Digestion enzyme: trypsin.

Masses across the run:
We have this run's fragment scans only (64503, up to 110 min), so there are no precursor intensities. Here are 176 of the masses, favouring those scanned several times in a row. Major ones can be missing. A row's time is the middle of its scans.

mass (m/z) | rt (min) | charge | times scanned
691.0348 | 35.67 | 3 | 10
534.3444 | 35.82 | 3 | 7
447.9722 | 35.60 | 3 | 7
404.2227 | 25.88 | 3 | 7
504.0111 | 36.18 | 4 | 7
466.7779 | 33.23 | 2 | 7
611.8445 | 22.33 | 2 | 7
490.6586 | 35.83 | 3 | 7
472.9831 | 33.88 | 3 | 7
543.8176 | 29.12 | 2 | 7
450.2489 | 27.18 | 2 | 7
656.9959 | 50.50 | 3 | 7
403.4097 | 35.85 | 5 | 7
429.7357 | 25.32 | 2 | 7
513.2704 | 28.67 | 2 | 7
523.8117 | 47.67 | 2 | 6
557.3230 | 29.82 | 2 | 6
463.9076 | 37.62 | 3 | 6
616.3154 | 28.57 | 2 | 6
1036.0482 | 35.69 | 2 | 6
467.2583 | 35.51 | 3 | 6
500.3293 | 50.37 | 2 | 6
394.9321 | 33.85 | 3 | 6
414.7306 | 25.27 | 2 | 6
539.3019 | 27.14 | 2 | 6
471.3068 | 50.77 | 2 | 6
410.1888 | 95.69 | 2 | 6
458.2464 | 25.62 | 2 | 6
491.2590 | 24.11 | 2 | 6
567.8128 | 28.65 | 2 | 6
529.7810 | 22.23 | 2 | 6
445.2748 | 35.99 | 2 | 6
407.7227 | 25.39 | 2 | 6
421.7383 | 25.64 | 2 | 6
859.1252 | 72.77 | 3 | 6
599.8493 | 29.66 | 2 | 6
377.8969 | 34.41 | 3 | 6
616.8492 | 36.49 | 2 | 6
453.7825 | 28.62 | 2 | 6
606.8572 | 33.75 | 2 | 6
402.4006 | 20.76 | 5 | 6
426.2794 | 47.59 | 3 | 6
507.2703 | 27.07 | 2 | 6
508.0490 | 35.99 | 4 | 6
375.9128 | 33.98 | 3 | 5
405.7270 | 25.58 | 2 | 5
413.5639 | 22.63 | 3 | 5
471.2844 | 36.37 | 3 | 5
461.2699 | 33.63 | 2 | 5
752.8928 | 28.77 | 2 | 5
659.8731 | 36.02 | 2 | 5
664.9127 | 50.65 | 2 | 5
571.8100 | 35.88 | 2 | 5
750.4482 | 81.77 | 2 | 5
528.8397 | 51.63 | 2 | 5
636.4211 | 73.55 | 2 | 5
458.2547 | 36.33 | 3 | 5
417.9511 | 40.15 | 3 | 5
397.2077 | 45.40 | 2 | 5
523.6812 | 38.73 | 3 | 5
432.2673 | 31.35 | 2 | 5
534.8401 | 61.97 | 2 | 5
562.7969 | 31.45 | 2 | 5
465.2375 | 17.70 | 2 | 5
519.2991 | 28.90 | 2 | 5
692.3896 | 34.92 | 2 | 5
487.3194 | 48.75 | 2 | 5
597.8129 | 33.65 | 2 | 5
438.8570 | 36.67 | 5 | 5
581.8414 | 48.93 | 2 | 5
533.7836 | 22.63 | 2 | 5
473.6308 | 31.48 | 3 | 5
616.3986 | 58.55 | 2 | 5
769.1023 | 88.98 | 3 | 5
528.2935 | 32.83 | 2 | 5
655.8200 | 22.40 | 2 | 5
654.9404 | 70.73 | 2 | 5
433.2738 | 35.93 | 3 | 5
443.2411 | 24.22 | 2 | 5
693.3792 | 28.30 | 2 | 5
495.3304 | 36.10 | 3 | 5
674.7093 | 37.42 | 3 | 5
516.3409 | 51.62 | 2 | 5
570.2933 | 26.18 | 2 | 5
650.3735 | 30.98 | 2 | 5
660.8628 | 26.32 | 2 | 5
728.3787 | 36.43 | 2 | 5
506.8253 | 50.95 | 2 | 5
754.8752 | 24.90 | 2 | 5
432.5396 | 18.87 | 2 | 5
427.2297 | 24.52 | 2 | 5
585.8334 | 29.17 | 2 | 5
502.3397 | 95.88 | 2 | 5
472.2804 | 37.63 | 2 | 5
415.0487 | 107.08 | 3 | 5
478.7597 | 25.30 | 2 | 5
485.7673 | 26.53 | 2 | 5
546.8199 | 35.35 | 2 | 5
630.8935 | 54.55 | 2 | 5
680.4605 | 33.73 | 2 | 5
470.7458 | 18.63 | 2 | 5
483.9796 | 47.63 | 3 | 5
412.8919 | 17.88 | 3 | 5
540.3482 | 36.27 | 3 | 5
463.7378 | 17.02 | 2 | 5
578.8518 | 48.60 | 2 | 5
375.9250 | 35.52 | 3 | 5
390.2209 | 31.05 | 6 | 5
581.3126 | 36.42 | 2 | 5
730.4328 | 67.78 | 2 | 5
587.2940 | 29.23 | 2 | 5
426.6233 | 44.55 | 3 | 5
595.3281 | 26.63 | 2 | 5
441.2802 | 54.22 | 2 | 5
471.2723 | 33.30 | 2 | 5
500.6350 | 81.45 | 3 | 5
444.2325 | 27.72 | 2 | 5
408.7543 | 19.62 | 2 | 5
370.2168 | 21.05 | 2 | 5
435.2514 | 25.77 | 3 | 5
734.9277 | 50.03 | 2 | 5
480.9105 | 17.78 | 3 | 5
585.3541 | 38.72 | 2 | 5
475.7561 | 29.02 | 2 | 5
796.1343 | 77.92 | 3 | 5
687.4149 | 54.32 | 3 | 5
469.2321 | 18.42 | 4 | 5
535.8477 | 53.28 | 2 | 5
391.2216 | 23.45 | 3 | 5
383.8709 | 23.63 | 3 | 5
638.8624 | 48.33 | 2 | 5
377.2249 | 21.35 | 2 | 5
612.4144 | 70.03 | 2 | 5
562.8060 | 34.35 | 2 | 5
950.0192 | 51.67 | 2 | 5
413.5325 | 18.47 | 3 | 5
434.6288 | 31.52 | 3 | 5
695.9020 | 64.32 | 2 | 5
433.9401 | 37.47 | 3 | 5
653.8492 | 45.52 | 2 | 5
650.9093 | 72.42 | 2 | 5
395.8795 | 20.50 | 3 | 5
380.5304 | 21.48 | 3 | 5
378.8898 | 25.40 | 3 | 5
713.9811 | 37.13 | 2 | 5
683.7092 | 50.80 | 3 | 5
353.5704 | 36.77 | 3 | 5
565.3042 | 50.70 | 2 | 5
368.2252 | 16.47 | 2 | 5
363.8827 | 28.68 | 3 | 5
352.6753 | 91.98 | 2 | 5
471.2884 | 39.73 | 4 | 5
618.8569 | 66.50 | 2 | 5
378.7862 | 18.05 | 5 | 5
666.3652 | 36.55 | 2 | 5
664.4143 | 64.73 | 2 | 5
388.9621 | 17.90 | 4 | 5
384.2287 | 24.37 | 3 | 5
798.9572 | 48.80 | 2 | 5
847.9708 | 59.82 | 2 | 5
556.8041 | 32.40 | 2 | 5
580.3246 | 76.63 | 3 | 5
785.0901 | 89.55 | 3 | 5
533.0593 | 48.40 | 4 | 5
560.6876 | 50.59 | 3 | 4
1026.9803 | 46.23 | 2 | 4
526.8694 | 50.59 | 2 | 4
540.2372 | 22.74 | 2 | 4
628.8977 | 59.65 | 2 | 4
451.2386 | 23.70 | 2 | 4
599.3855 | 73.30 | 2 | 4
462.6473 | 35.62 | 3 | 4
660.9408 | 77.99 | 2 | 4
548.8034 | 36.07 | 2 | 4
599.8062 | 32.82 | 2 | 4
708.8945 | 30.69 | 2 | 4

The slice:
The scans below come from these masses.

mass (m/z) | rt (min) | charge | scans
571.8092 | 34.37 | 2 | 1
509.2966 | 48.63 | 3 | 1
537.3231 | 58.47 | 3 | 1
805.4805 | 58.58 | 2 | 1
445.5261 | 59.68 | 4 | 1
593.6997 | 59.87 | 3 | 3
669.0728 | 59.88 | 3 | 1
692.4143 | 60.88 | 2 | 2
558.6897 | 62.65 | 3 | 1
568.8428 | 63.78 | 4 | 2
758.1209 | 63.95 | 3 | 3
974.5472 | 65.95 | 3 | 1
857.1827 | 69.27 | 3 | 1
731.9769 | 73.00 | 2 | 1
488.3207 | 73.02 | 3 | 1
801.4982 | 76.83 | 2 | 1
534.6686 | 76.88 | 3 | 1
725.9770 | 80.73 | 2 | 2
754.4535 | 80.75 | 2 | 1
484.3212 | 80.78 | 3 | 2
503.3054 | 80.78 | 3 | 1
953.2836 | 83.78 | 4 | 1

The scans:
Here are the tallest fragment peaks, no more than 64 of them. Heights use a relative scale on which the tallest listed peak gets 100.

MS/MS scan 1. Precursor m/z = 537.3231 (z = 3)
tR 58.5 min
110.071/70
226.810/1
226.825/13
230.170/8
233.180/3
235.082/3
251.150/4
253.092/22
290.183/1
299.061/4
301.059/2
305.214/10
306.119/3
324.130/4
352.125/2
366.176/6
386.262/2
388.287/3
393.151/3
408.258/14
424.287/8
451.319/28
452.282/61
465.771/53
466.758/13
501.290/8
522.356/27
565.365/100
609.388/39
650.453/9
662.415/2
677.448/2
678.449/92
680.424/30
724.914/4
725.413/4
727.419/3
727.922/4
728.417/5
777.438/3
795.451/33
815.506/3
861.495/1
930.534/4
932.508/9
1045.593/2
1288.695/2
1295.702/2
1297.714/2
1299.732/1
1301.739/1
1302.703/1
Leading candidate: [TMTpro]-FIIHDASAK[TMTpro]
Confidence: confident
Fragment ions: {"y1": 451.319, "y2": 522.356, "y3": 609.388, "y4": 680.424, "y5": 795.451, "y6": 932.508, "y6++": 466.758, "y7": 1045.593, "b1": 452.282, "b2": 565.365, "b3": 678.449, "b4": 815.506, "b4++": 408.258, "b5": 930.534, "b5++": 465.771, "b6++": 501.290, "y4-H2O": 662.415, "y5-H2O": 777.438, "a1": 424.287, "a3": 650.453, "internal IH": 251.150, "internal HD": 253.092, "internal HDA": 324.130, "internal IHD": 366.176, "Imm-H": 110.071, "intact tag": 305.214}

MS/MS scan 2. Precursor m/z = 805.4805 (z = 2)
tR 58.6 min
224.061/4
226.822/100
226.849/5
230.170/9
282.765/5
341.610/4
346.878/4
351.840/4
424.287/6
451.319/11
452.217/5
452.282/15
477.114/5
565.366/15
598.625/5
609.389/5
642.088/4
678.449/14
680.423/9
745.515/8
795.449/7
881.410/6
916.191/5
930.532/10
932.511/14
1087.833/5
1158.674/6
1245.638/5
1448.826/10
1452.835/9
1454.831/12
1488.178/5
Same neutral mass as scan 1, at another charge and at about the same time. Shared peaks include that scan's b2, b3, b5, y1, y3, y4, y5 and y6.
Leading candidate: [TMTpro]-FIIHDASAK[TMTpro]
Confidence: confident
Fragment ions: {"y1": 451.319, "y3": 609.389, "y4": 680.423, "y5": 795.449, "y6": 932.511, "y8": 1158.674, "b1": 452.282, "b2": 565.366, "b3": 678.449, "b5": 930.532, "a1": 424.287}

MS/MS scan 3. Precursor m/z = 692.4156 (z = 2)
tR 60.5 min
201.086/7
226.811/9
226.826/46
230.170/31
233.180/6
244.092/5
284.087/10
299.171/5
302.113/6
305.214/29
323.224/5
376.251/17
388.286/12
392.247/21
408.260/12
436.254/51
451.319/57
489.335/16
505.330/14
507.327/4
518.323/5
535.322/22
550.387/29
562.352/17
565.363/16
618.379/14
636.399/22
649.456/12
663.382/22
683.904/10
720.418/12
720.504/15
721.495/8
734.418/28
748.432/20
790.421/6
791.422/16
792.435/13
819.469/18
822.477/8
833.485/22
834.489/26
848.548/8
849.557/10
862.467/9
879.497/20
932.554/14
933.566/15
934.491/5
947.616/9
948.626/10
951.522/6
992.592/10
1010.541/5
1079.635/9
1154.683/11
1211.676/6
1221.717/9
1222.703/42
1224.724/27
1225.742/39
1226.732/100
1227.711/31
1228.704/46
Leading candidate: [TMTpro]-SLGWANK[TMTpro]
Confidence: confident
Fragment ions: {"y1": 451.319, "y2": 565.363, "y3": 636.399, "y4": 822.477, "y5": 879.497, "y6": 992.592, "b1": 392.247, "b2": 505.330, "b3": 562.352, "b4": 748.432, "b5": 819.469, "y5-NH3": 862.467, "prec-NH3++": 683.904, "intact tag": 305.214}

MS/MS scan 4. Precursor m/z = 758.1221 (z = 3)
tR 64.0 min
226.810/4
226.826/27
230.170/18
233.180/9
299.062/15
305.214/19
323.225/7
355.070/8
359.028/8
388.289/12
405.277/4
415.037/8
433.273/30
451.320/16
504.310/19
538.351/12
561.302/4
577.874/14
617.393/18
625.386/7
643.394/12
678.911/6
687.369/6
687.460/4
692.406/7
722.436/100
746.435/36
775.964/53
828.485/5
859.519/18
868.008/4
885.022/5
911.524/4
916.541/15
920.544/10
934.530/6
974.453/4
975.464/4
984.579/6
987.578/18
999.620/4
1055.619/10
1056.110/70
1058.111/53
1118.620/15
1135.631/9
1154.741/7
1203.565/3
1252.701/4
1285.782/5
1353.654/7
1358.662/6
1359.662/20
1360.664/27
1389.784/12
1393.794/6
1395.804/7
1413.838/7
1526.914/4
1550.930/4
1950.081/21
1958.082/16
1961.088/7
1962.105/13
Leading candidate: [TMTpro]-QALELGAMK[TMTpro]PSSK[TMTpro]
Confidence: confident
Fragment ions: {"y1": 451.320, "y2": 538.351, "y3": 625.386, "y4": 722.436, "y5": 1154.741, "y5++": 577.874, "y6": 1285.782, "y6++": 643.394, "y7++": 678.911, "y8": 1413.838, "y9": 1526.914, "y10++": 828.485, "y11++": 885.022, "y12++": 920.544, "b1": 433.273, "b2": 504.310, "b3": 617.393, "b4": 746.435, "b5": 859.519, "b6": 916.541, "b7": 987.578, "b8": 1118.620, "b9": 1550.930, "b9++": 775.964, "b11++": 868.008, "b12++": 911.524, "a1": 405.277, "internal GAMK[TMTpro]": 692.406, "intact tag": 305.214}

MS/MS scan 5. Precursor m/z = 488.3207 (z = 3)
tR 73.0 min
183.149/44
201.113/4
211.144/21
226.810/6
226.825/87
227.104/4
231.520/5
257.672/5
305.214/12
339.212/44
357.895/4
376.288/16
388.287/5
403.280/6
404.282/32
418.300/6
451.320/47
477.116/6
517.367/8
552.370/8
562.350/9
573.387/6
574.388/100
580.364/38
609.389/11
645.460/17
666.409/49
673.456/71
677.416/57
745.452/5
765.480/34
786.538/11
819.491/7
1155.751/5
Leading candidate: [TMTpro]-VIGVLPEK[TMTpro]
Confidence: confident
Fragment ions: {"y1": 451.320, "y2": 580.364, "y3": 677.416, "y3++": 339.212, "b1": 404.282, "b2": 517.367, "b3": 574.388, "b4": 673.456, "b5": 786.538, "y2-H2O": 562.350, "a1": 376.288, "a4": 645.460, "internal LP-CO": 183.149, "internal LP": 211.144, "internal PE": 227.104, "intact tag": 305.214}

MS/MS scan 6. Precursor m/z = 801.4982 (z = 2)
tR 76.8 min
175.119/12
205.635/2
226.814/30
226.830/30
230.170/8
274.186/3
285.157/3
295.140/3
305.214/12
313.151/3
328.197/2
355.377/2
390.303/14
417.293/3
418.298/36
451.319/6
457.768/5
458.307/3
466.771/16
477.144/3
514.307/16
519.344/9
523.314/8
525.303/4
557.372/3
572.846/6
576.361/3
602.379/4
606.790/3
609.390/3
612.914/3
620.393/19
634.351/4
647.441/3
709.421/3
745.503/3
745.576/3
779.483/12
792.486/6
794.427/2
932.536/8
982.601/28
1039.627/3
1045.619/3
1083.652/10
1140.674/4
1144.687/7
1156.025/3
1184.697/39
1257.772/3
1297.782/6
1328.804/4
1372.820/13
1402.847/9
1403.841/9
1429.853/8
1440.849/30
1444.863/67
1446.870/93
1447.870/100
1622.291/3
Leading candidate: [TMTpro]-LTTPNTIVLAVR
Confidence: confident
Fragment ions: {"y1": 175.119, "y2": 274.186, "y4": 458.307, "y5": 557.372, "y9": 982.601, "y10": 1083.652, "y11": 1184.697, "b1": 418.298, "b2": 519.344, "b3": 620.393, "b6": 932.536, "b7": 1045.619, "b8": 1144.687, "b9": 1257.772, "b10": 1328.804, "y3-NH3": 328.197, "b3-H2O": 602.379, "a1": 390.303, "prec-H2O++": 792.486, "internal TPN-H2O": 295.140, "internal TPN": 313.151, "internal PNTIV": 525.303, "intact tag": 305.214}

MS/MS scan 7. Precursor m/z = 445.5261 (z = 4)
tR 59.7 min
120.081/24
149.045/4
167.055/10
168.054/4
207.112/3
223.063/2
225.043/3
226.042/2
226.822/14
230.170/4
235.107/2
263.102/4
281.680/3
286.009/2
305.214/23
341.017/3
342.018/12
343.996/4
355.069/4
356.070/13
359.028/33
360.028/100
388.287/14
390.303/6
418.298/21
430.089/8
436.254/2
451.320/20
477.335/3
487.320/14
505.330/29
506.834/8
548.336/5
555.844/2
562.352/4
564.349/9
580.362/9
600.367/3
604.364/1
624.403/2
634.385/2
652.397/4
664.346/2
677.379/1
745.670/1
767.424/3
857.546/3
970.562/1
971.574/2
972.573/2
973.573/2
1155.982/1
Leading candidate: [TMTpro]-LSFDK[TMTpro]EK[TMTpro]
Confidence: confident
Fragment ions: {"y1": 451.320, "y2": 580.362, "y3++": 506.834, "y4++": 564.349, "b1": 418.298, "b2": 505.330, "b3": 652.397, "b4": 767.424, "b5++": 600.367, "y2-H2O": 562.352, "y2-H2O++": 281.680, "b2-H2O": 487.320, "b3-H2O": 634.385, "a1": 390.303, "a2": 477.335, "a3": 624.403, "internal DK[TMTpro]E": 677.379, "Imm-F": 120.081, "intact tag": 305.214}

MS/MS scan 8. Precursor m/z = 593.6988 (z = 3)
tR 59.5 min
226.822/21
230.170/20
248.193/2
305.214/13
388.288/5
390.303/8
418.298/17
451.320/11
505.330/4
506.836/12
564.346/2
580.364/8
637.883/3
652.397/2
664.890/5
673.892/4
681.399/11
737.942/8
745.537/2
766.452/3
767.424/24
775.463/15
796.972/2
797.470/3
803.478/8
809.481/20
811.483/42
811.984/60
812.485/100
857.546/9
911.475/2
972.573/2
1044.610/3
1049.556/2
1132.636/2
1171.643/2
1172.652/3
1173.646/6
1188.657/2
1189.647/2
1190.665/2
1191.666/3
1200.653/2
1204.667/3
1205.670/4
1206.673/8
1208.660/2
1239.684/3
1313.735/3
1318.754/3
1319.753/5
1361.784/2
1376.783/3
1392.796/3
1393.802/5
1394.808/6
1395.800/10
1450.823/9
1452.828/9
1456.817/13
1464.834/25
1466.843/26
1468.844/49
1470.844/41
The same neutral mass as scan 7, at another charge and at about the same time. Shared peaks include scan 7's b1, b2, b3, b4, y1, y2, y3++ and y4++.
Leading candidate: [TMTpro]-LSFDK[TMTpro]EK[TMTpro]
Confidence: confident
Fragment ions: {"y1": 451.320, "y2": 580.364, "y3++": 506.836, "y4++": 564.346, "y5++": 637.883, "y6": 1361.784, "y6++": 681.399, "b1": 418.298, "b2": 505.330, "b3": 652.397, "b4": 767.424, "b6++": 664.890, "a1": 390.303, "intact tag": 305.214}

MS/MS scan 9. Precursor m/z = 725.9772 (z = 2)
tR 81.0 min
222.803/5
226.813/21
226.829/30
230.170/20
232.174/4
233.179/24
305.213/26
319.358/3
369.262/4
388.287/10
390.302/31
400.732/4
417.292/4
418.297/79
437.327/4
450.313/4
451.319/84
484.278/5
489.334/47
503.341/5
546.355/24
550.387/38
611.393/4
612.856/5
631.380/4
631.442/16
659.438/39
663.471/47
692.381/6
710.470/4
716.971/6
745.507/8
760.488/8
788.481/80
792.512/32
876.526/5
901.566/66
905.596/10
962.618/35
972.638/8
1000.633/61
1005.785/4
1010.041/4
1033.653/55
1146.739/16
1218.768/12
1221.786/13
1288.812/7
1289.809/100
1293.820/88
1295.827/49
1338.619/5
Leading candidate: [TMTpro]-LAGLELVK[TMTpro]
Confidence: confident
Fragment ions: {"y1": 451.319, "y2": 550.387, "y3": 663.471, "y4": 792.512, "y5": 905.596, "y6": 962.618, "y7": 1033.653, "b1": 418.297, "b2": 489.334, "b3": 546.355, "b4": 659.438, "b5": 788.481, "b6": 901.566, "b7": 1000.633, "a1": 390.302, "a4": 631.442, "a5": 760.488, "a7": 972.638, "prec-H2O++": 716.971, "intact tag": 305.213}

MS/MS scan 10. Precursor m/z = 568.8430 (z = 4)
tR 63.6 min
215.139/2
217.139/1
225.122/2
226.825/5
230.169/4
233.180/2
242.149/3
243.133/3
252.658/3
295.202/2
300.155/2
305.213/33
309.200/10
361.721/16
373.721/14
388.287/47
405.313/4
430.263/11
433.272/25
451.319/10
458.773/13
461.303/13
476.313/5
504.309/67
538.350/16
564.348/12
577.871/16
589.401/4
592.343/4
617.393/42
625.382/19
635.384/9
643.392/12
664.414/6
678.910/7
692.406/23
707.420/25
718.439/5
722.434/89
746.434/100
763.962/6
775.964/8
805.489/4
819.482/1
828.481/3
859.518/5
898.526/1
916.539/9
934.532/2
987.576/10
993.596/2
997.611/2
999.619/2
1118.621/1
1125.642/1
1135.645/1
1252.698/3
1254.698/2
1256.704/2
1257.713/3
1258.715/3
Same neutral mass as scan 4, at another charge and at about the same time. Shared peaks include that scan's y1, y2, y3, y4, y5++, y6++, y7++ and y10++.
Leading candidate: [TMTpro]-QALELGAMK[TMTpro]PSSK[TMTpro]
Confidence: confident
Fragment ions: {"y1": 451.319, "y2": 538.350, "y3": 625.382, "y4": 722.434, "y4++": 361.721, "y5++": 577.871, "y6++": 643.392, "y7++": 678.910, "y8++": 707.420, "y9++": 763.962, "y10++": 828.481, "b1": 433.272, "b2": 504.309, "b3": 617.393, "b4": 746.434, "b5": 859.518, "b6": 916.539, "b7": 987.576, "b8": 1118.621, "b9++": 775.964, "y10-H2O++": 819.482, "b6-H2O": 898.526, "a2": 476.313, "a3": 589.401, "a4": 718.439, "internal LE-CO": 215.139, "internal LE-H2O": 225.122, "internal LGA": 242.149, "internal LE": 243.133, "internal ELG": 300.155, "internal MK[TMTpro]": 564.348, "internal AMK[TMTpro]": 635.384, "internal GAMK[TMTpro]": 692.406, "intact tag": 305.213}

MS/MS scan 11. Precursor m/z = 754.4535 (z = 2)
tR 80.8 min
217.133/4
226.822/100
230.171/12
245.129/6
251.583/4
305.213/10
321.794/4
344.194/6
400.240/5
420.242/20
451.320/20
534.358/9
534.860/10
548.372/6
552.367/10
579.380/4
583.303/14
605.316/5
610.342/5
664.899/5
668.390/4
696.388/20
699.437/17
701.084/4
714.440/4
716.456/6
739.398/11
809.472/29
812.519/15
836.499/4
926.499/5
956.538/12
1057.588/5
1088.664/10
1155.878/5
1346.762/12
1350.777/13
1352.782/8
Leading candidate: [TMTpro]-DYLLFTK[TMTpro]
Confidence: confident
Fragment ions: {"y1": 451.320, "y2": 552.367, "y3": 699.437, "y4": 812.519, "y6": 1088.664, "b1": 420.242, "b2": 583.303, "b3": 696.388, "b4": 809.472, "b5": 956.538, "b6": 1057.588, "y2-H2O": 534.358, "a3": 668.390, "intact tag": 305.213}

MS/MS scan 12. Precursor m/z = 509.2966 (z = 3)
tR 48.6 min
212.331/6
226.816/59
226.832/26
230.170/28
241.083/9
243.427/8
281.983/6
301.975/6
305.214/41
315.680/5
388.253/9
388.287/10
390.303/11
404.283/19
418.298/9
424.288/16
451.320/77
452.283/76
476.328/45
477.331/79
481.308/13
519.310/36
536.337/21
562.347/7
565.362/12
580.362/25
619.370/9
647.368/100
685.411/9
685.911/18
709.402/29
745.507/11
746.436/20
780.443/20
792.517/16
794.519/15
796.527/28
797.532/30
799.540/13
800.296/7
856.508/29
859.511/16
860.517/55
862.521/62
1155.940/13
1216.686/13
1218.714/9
Leading candidate: [TMTpro]-VDQVAEEK[TMTpro]
Confidence: confident
Fragment ions: {"y1": 451.320, "y2": 580.362, "y3": 709.402, "y4": 780.443, "b1": 404.283, "b2": 519.310, "b3": 647.368, "b4": 746.436, "y2-H2O": 562.347, "a3": 619.370, "intact tag": 305.214}

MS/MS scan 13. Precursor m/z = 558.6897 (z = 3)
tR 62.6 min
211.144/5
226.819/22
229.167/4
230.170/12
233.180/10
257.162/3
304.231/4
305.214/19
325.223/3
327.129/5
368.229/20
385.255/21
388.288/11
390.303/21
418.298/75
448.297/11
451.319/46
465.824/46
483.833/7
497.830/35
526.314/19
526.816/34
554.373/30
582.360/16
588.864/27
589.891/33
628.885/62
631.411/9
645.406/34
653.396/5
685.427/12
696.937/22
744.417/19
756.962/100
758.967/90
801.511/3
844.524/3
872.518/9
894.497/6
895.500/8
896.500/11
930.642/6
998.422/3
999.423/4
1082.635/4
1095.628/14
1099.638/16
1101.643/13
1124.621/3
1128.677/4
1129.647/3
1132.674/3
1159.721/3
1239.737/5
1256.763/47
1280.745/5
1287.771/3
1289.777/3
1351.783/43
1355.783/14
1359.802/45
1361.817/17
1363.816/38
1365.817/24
Leading candidate: [TMTpro]-LPNDK[TMTpro]LPLR
Confidence: confident
Fragment ions: {"y3": 385.255, "y5": 930.642, "y5++": 465.824, "y8": 1256.763, "y8++": 628.885, "b1": 418.298, "b4": 744.417, "b5++": 588.864, "b6++": 645.406, "y3-NH3": 368.229, "y8-NH3": 1239.737, "a1": 390.303, "internal PND": 327.129, "internal PNDK[TMTpro]L": 872.518, "intact tag": 305.214}

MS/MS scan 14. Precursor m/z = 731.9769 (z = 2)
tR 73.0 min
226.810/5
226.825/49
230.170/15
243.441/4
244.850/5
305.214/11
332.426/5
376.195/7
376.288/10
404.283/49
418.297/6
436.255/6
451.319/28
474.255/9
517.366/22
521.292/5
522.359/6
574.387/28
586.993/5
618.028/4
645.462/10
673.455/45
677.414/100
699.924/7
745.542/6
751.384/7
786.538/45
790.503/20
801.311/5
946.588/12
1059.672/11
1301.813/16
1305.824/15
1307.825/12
The same neutral mass as scan 5, at another charge and at about the same time. Shared peaks include that scan's b1, b2, b3, b4, b5, y1 and y3.
Leading candidate: [TMTpro]-VIGVLPEK[TMTpro]
Confidence: confident
Fragment ions: {"y1": 451.319, "y3": 677.414, "y4": 790.503, "y6": 946.588, "y7": 1059.672, "b1": 404.283, "b2": 517.366, "b3": 574.387, "b4": 673.455, "b5": 786.538, "a1": 376.288, "a4": 645.462, "intact tag": 305.214}

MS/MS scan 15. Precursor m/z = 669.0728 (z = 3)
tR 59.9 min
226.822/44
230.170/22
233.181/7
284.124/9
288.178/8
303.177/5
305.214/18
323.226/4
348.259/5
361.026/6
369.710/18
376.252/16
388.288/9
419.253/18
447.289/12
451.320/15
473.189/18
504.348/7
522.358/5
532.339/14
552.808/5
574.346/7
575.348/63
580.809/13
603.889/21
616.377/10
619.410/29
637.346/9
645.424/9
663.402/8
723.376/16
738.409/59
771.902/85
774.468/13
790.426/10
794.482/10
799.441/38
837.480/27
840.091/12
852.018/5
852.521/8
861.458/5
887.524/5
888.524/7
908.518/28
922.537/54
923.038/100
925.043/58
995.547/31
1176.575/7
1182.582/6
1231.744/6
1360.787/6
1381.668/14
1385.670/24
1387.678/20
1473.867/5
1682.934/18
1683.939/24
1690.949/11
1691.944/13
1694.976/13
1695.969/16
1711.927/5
Leading candidate: [TMTpro]-NILEK[TMTpro]PSLAQQR
Confidence: fairly confident
Fragment ions: {"y2": 303.177, "y7": 799.441, "y8": 1231.744, "y8++": 616.377, "y9": 1360.787, "y10": 1473.867, "b1": 419.253, "b2": 532.339, "b3": 645.424, "b4": 774.468, "b5++": 603.889, "b10++": 852.018, "a2": 504.348, "prec-NH3+++": 663.402, "intact tag": 305.214, "b10++ isotope": 852.521}

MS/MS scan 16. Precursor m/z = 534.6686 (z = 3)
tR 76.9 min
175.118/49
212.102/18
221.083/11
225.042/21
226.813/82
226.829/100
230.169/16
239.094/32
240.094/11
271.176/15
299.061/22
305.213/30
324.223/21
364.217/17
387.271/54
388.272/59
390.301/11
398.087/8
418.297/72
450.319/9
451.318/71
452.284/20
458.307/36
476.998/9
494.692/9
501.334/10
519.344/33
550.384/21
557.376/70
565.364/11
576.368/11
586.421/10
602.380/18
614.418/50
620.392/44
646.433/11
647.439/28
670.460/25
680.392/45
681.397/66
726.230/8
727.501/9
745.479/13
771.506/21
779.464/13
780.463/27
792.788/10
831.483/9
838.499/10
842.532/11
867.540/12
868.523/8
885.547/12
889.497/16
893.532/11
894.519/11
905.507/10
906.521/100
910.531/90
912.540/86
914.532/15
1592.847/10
Same neutral mass as scan 6, in a different charge state and at about the same time. Shared peaks include that scan's b1, b2, b3, y1, y4 and y5.
Leading candidate: [TMTpro]-LTTPNTIVLAVR
Confidence: confident
Fragment ions: {"y1": 175.118, "y4": 458.307, "y5": 557.376, "y6": 670.460, "y7": 771.506, "y8": 885.547, "b1": 418.297, "b2": 519.344, "b3": 620.392, "b5": 831.483, "y8-H2O": 867.540, "y8-NH3": 868.523, "b2-H2O": 501.334, "b3-H2O": 602.380, "a1": 390.301, "intact tag": 305.213}

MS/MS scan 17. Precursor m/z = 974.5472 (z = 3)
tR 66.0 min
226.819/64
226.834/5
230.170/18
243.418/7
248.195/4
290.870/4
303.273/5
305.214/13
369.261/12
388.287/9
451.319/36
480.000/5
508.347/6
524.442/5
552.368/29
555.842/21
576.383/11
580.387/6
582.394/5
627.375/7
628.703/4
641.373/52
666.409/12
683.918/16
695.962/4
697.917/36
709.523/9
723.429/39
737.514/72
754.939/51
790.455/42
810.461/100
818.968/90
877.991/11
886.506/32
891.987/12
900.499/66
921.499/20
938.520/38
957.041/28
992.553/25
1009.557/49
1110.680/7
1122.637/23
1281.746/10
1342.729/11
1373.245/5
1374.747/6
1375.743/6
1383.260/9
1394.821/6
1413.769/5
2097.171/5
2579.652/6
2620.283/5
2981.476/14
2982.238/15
Leading candidate: [TMTpro]-K[TMTpro]PFEGNLNAGYLAQSGNTK[TMTpro]
Confidence: confident
Fragment ions: {"y1": 451.319, "y2": 552.368, "y3": 666.409, "y4": 723.429, "y5": 810.461, "y6": 938.520, "y7": 1009.557, "y8": 1122.637, "y10": 1342.729, "y11": 1413.769, "b1": 737.514, "b1++": 369.261, "b4": 1110.680, "b4++": 555.842, "b6": 1281.746, "b6++": 641.373, "b7": 1394.821, "b7++": 697.917, "b8++": 754.939, "b9++": 790.455, "b10++": 818.968, "b11++": 900.499, "b12++": 957.041, "b13++": 992.553, "y6-NH3": 921.499, "b11-NH3++": 891.987, "a1": 709.523, "intact tag": 305.214}

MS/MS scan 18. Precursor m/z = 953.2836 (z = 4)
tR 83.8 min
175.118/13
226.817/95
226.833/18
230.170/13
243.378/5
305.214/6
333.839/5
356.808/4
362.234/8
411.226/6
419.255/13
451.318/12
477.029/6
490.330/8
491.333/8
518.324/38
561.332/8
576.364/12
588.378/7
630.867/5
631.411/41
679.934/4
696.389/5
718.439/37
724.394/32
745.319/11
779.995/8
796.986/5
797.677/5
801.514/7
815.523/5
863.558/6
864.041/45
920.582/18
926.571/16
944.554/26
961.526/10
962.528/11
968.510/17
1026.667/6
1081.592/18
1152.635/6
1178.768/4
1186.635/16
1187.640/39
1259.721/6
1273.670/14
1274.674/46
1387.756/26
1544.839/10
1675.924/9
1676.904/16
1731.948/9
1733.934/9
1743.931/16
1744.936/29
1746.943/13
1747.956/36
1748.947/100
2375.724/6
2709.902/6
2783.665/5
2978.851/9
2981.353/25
Leading candidate: [TMTpro]-AANYPFIADDM[Oxidation]DNLVLPASLK[TMTpro]PLQHK[TMTpro]
Confidence: confident
Fragment ions: {"y1": 451.318, "y2": 588.378, "y5": 926.571, "y6++": 679.934, "y7+++": 491.333, "y8++": 779.995, "y9++": 815.523, "y10++": 864.041, "y10+++": 576.364, "y11++": 920.582, "y13++": 1026.667, "b3": 561.332, "b4": 724.394, "b6": 968.510, "b7": 1081.592, "b8": 1152.635, "internal PASLK[TMTpro]": 801.514, "intact tag": 305.214}
Probably co-isolated: [TMTpro]-GGVISPQPAFMQLVR/2 at m/z 952.54, with y1 175.118, b2 419.255, b3 518.324, b4 631.411, b5 718.439, y8 961.526, y10 1186.635, y11 1273.670

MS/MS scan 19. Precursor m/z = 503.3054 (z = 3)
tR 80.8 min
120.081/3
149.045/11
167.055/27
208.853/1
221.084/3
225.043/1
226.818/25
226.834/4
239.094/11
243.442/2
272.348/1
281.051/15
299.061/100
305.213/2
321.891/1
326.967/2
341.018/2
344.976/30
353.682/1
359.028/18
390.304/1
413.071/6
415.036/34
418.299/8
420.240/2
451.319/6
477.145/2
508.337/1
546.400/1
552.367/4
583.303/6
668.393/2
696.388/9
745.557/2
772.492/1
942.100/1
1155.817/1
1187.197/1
The same neutral mass as scan 11, at another charge and at about the same time. Recurring here: that scan's b1, b2, b3, y1 and y2.
Leading candidate: [TMTpro]-DYLLFTK[TMTpro]
Confidence: fairly confident
Fragment ions: {"y1": 451.319, "y2": 552.367, "b1": 420.240, "b2": 583.303, "b3": 696.388, "a3": 668.393, "Imm-F": 120.081, "intact tag": 305.213}

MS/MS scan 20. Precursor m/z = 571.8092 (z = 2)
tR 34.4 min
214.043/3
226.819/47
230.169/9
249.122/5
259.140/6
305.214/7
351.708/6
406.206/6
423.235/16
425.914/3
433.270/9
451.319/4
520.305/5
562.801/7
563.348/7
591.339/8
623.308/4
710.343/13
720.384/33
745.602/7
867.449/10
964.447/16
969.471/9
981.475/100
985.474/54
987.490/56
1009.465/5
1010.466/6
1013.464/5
Leading candidate: [TMTpro]-QSAEFTR
Confidence: confident
Fragment ions: {"y3": 423.235, "y5": 623.308, "y6": 710.343, "b1": 433.270, "b2": 520.305, "b3": 591.339, "b4": 720.384, "b5": 867.449, "y2-NH3": 259.140, "y3-NH3": 406.206, "a3": 563.348, "prec-H2O++": 562.801, "intact tag": 305.214}

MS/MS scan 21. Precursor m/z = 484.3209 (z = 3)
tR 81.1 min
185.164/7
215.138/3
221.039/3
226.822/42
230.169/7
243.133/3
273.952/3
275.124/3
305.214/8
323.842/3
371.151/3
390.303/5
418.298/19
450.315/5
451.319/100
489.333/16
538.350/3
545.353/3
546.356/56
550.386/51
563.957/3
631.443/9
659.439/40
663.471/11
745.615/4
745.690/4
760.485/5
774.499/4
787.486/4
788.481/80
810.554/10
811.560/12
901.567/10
The same neutral mass as scan 9, in a different charge state and at about the same time. Shared peaks include that scan's b2, b3, b4, b5, b6, y1, y2 and y3.
Leading candidate: [TMTpro]-LAGLELVK[TMTpro]
Confidence: confident
Fragment ions: {"y1": 451.319, "y2": 550.386, "y3": 663.471, "b1": 418.298, "b2": 489.333, "b3": 546.356, "b4": 659.439, "b5": 788.481, "b6": 901.567, "y4-H2O": 774.499, "a1": 390.303, "a4": 631.443, "a5": 760.485, "internal LE-CO": 215.138, "internal LE": 243.133, "intact tag": 305.214}

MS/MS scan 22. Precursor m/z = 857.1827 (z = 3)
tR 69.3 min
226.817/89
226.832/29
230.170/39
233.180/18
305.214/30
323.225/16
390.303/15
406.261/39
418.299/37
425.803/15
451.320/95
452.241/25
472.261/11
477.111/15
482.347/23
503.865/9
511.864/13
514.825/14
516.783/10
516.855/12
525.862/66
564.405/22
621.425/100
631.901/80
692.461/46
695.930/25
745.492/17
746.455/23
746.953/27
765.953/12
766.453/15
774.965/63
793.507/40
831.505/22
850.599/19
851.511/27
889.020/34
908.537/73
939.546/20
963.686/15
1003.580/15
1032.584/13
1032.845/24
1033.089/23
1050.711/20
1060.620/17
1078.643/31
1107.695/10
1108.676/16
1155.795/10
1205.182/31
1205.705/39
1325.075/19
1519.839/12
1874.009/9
Leading candidate: [TMTpro]-IK[TMTpro]ISPDQTGIDTAGIK[TMTpro]
Confidence: confident
Fragment ions: {"y1": 451.320, "y2": 564.405, "y3": 621.425, "y4": 692.461, "y5": 793.507, "y6": 908.537, "y8": 1078.643, "y12": 1519.839, "b1": 418.299, "b2": 850.599, "b2++": 425.803, "b3": 963.686, "b3++": 482.347, "b4": 1050.711, "b4++": 525.862, "b6++": 631.901, "b7++": 695.930, "b8++": 746.455, "b9++": 774.965, "b10++": 831.505, "b11++": 889.020, "b12++": 939.546, "b14++": 1003.580, "b4-H2O++": 516.855, "b9-H2O++": 765.953, "b9-NH3++": 766.453, "a1": 390.303, "prec-NH3+++": 851.511, "intact tag": 305.214, "b8++ isotope": 746.953}

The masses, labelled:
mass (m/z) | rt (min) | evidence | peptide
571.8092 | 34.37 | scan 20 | [TMTpro]-QSAEFTR
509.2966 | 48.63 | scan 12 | [TMTpro]-VDQVAEEK[TMTpro]
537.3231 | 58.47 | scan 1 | [TMTpro]-FIIHDASAK[TMTpro]
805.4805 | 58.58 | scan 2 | [TMTpro]-FIIHDASAK[TMTpro]
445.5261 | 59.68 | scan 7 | [TMTpro]-LSFDK[TMTpro]EK[TMTpro]
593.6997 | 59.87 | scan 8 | [TMTpro]-LSFDK[TMTpro]EK[TMTpro]
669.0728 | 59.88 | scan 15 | [TMTpro]-NILEK[TMTpro]PSLAQQR
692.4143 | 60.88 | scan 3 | [TMTpro]-SLGWANK[TMTpro]
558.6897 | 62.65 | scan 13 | [TMTpro]-LPNDK[TMTpro]LPLR
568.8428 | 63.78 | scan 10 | [TMTpro]-QALELGAMK[TMTpro]PSSK[TMTpro]
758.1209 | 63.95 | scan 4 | [TMTpro]-QALELGAMK[TMTpro]PSSK[TMTpro]
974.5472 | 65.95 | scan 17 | [TMTpro]-K[TMTpro]PFEGNLNAGYLAQSGNTK[TMTpro]
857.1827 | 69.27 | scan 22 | [TMTpro]-IK[TMTpro]ISPDQTGIDTAGIK[TMTpro]
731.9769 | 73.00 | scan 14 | [TMTpro]-VIGVLPEK[TMTpro]
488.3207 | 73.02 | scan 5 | [TMTpro]-VIGVLPEK[TMTpro]
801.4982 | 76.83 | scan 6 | [TMTpro]-LTTPNTIVLAVR
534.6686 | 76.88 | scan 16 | [TMTpro]-LTTPNTIVLAVR
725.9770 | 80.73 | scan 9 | [TMTpro]-LAGLELVK[TMTpro]
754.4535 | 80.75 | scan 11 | [TMTpro]-DYLLFTK[TMTpro]
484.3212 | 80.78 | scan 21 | [TMTpro]-LAGLELVK[TMTpro]
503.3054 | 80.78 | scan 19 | [TMTpro]-DYLLFTK[TMTpro]
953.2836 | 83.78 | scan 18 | [TMTpro]-AANYPFIADDM[Oxidation]DNLVLPASLK[TMTpro]PLQHK[TMTpro]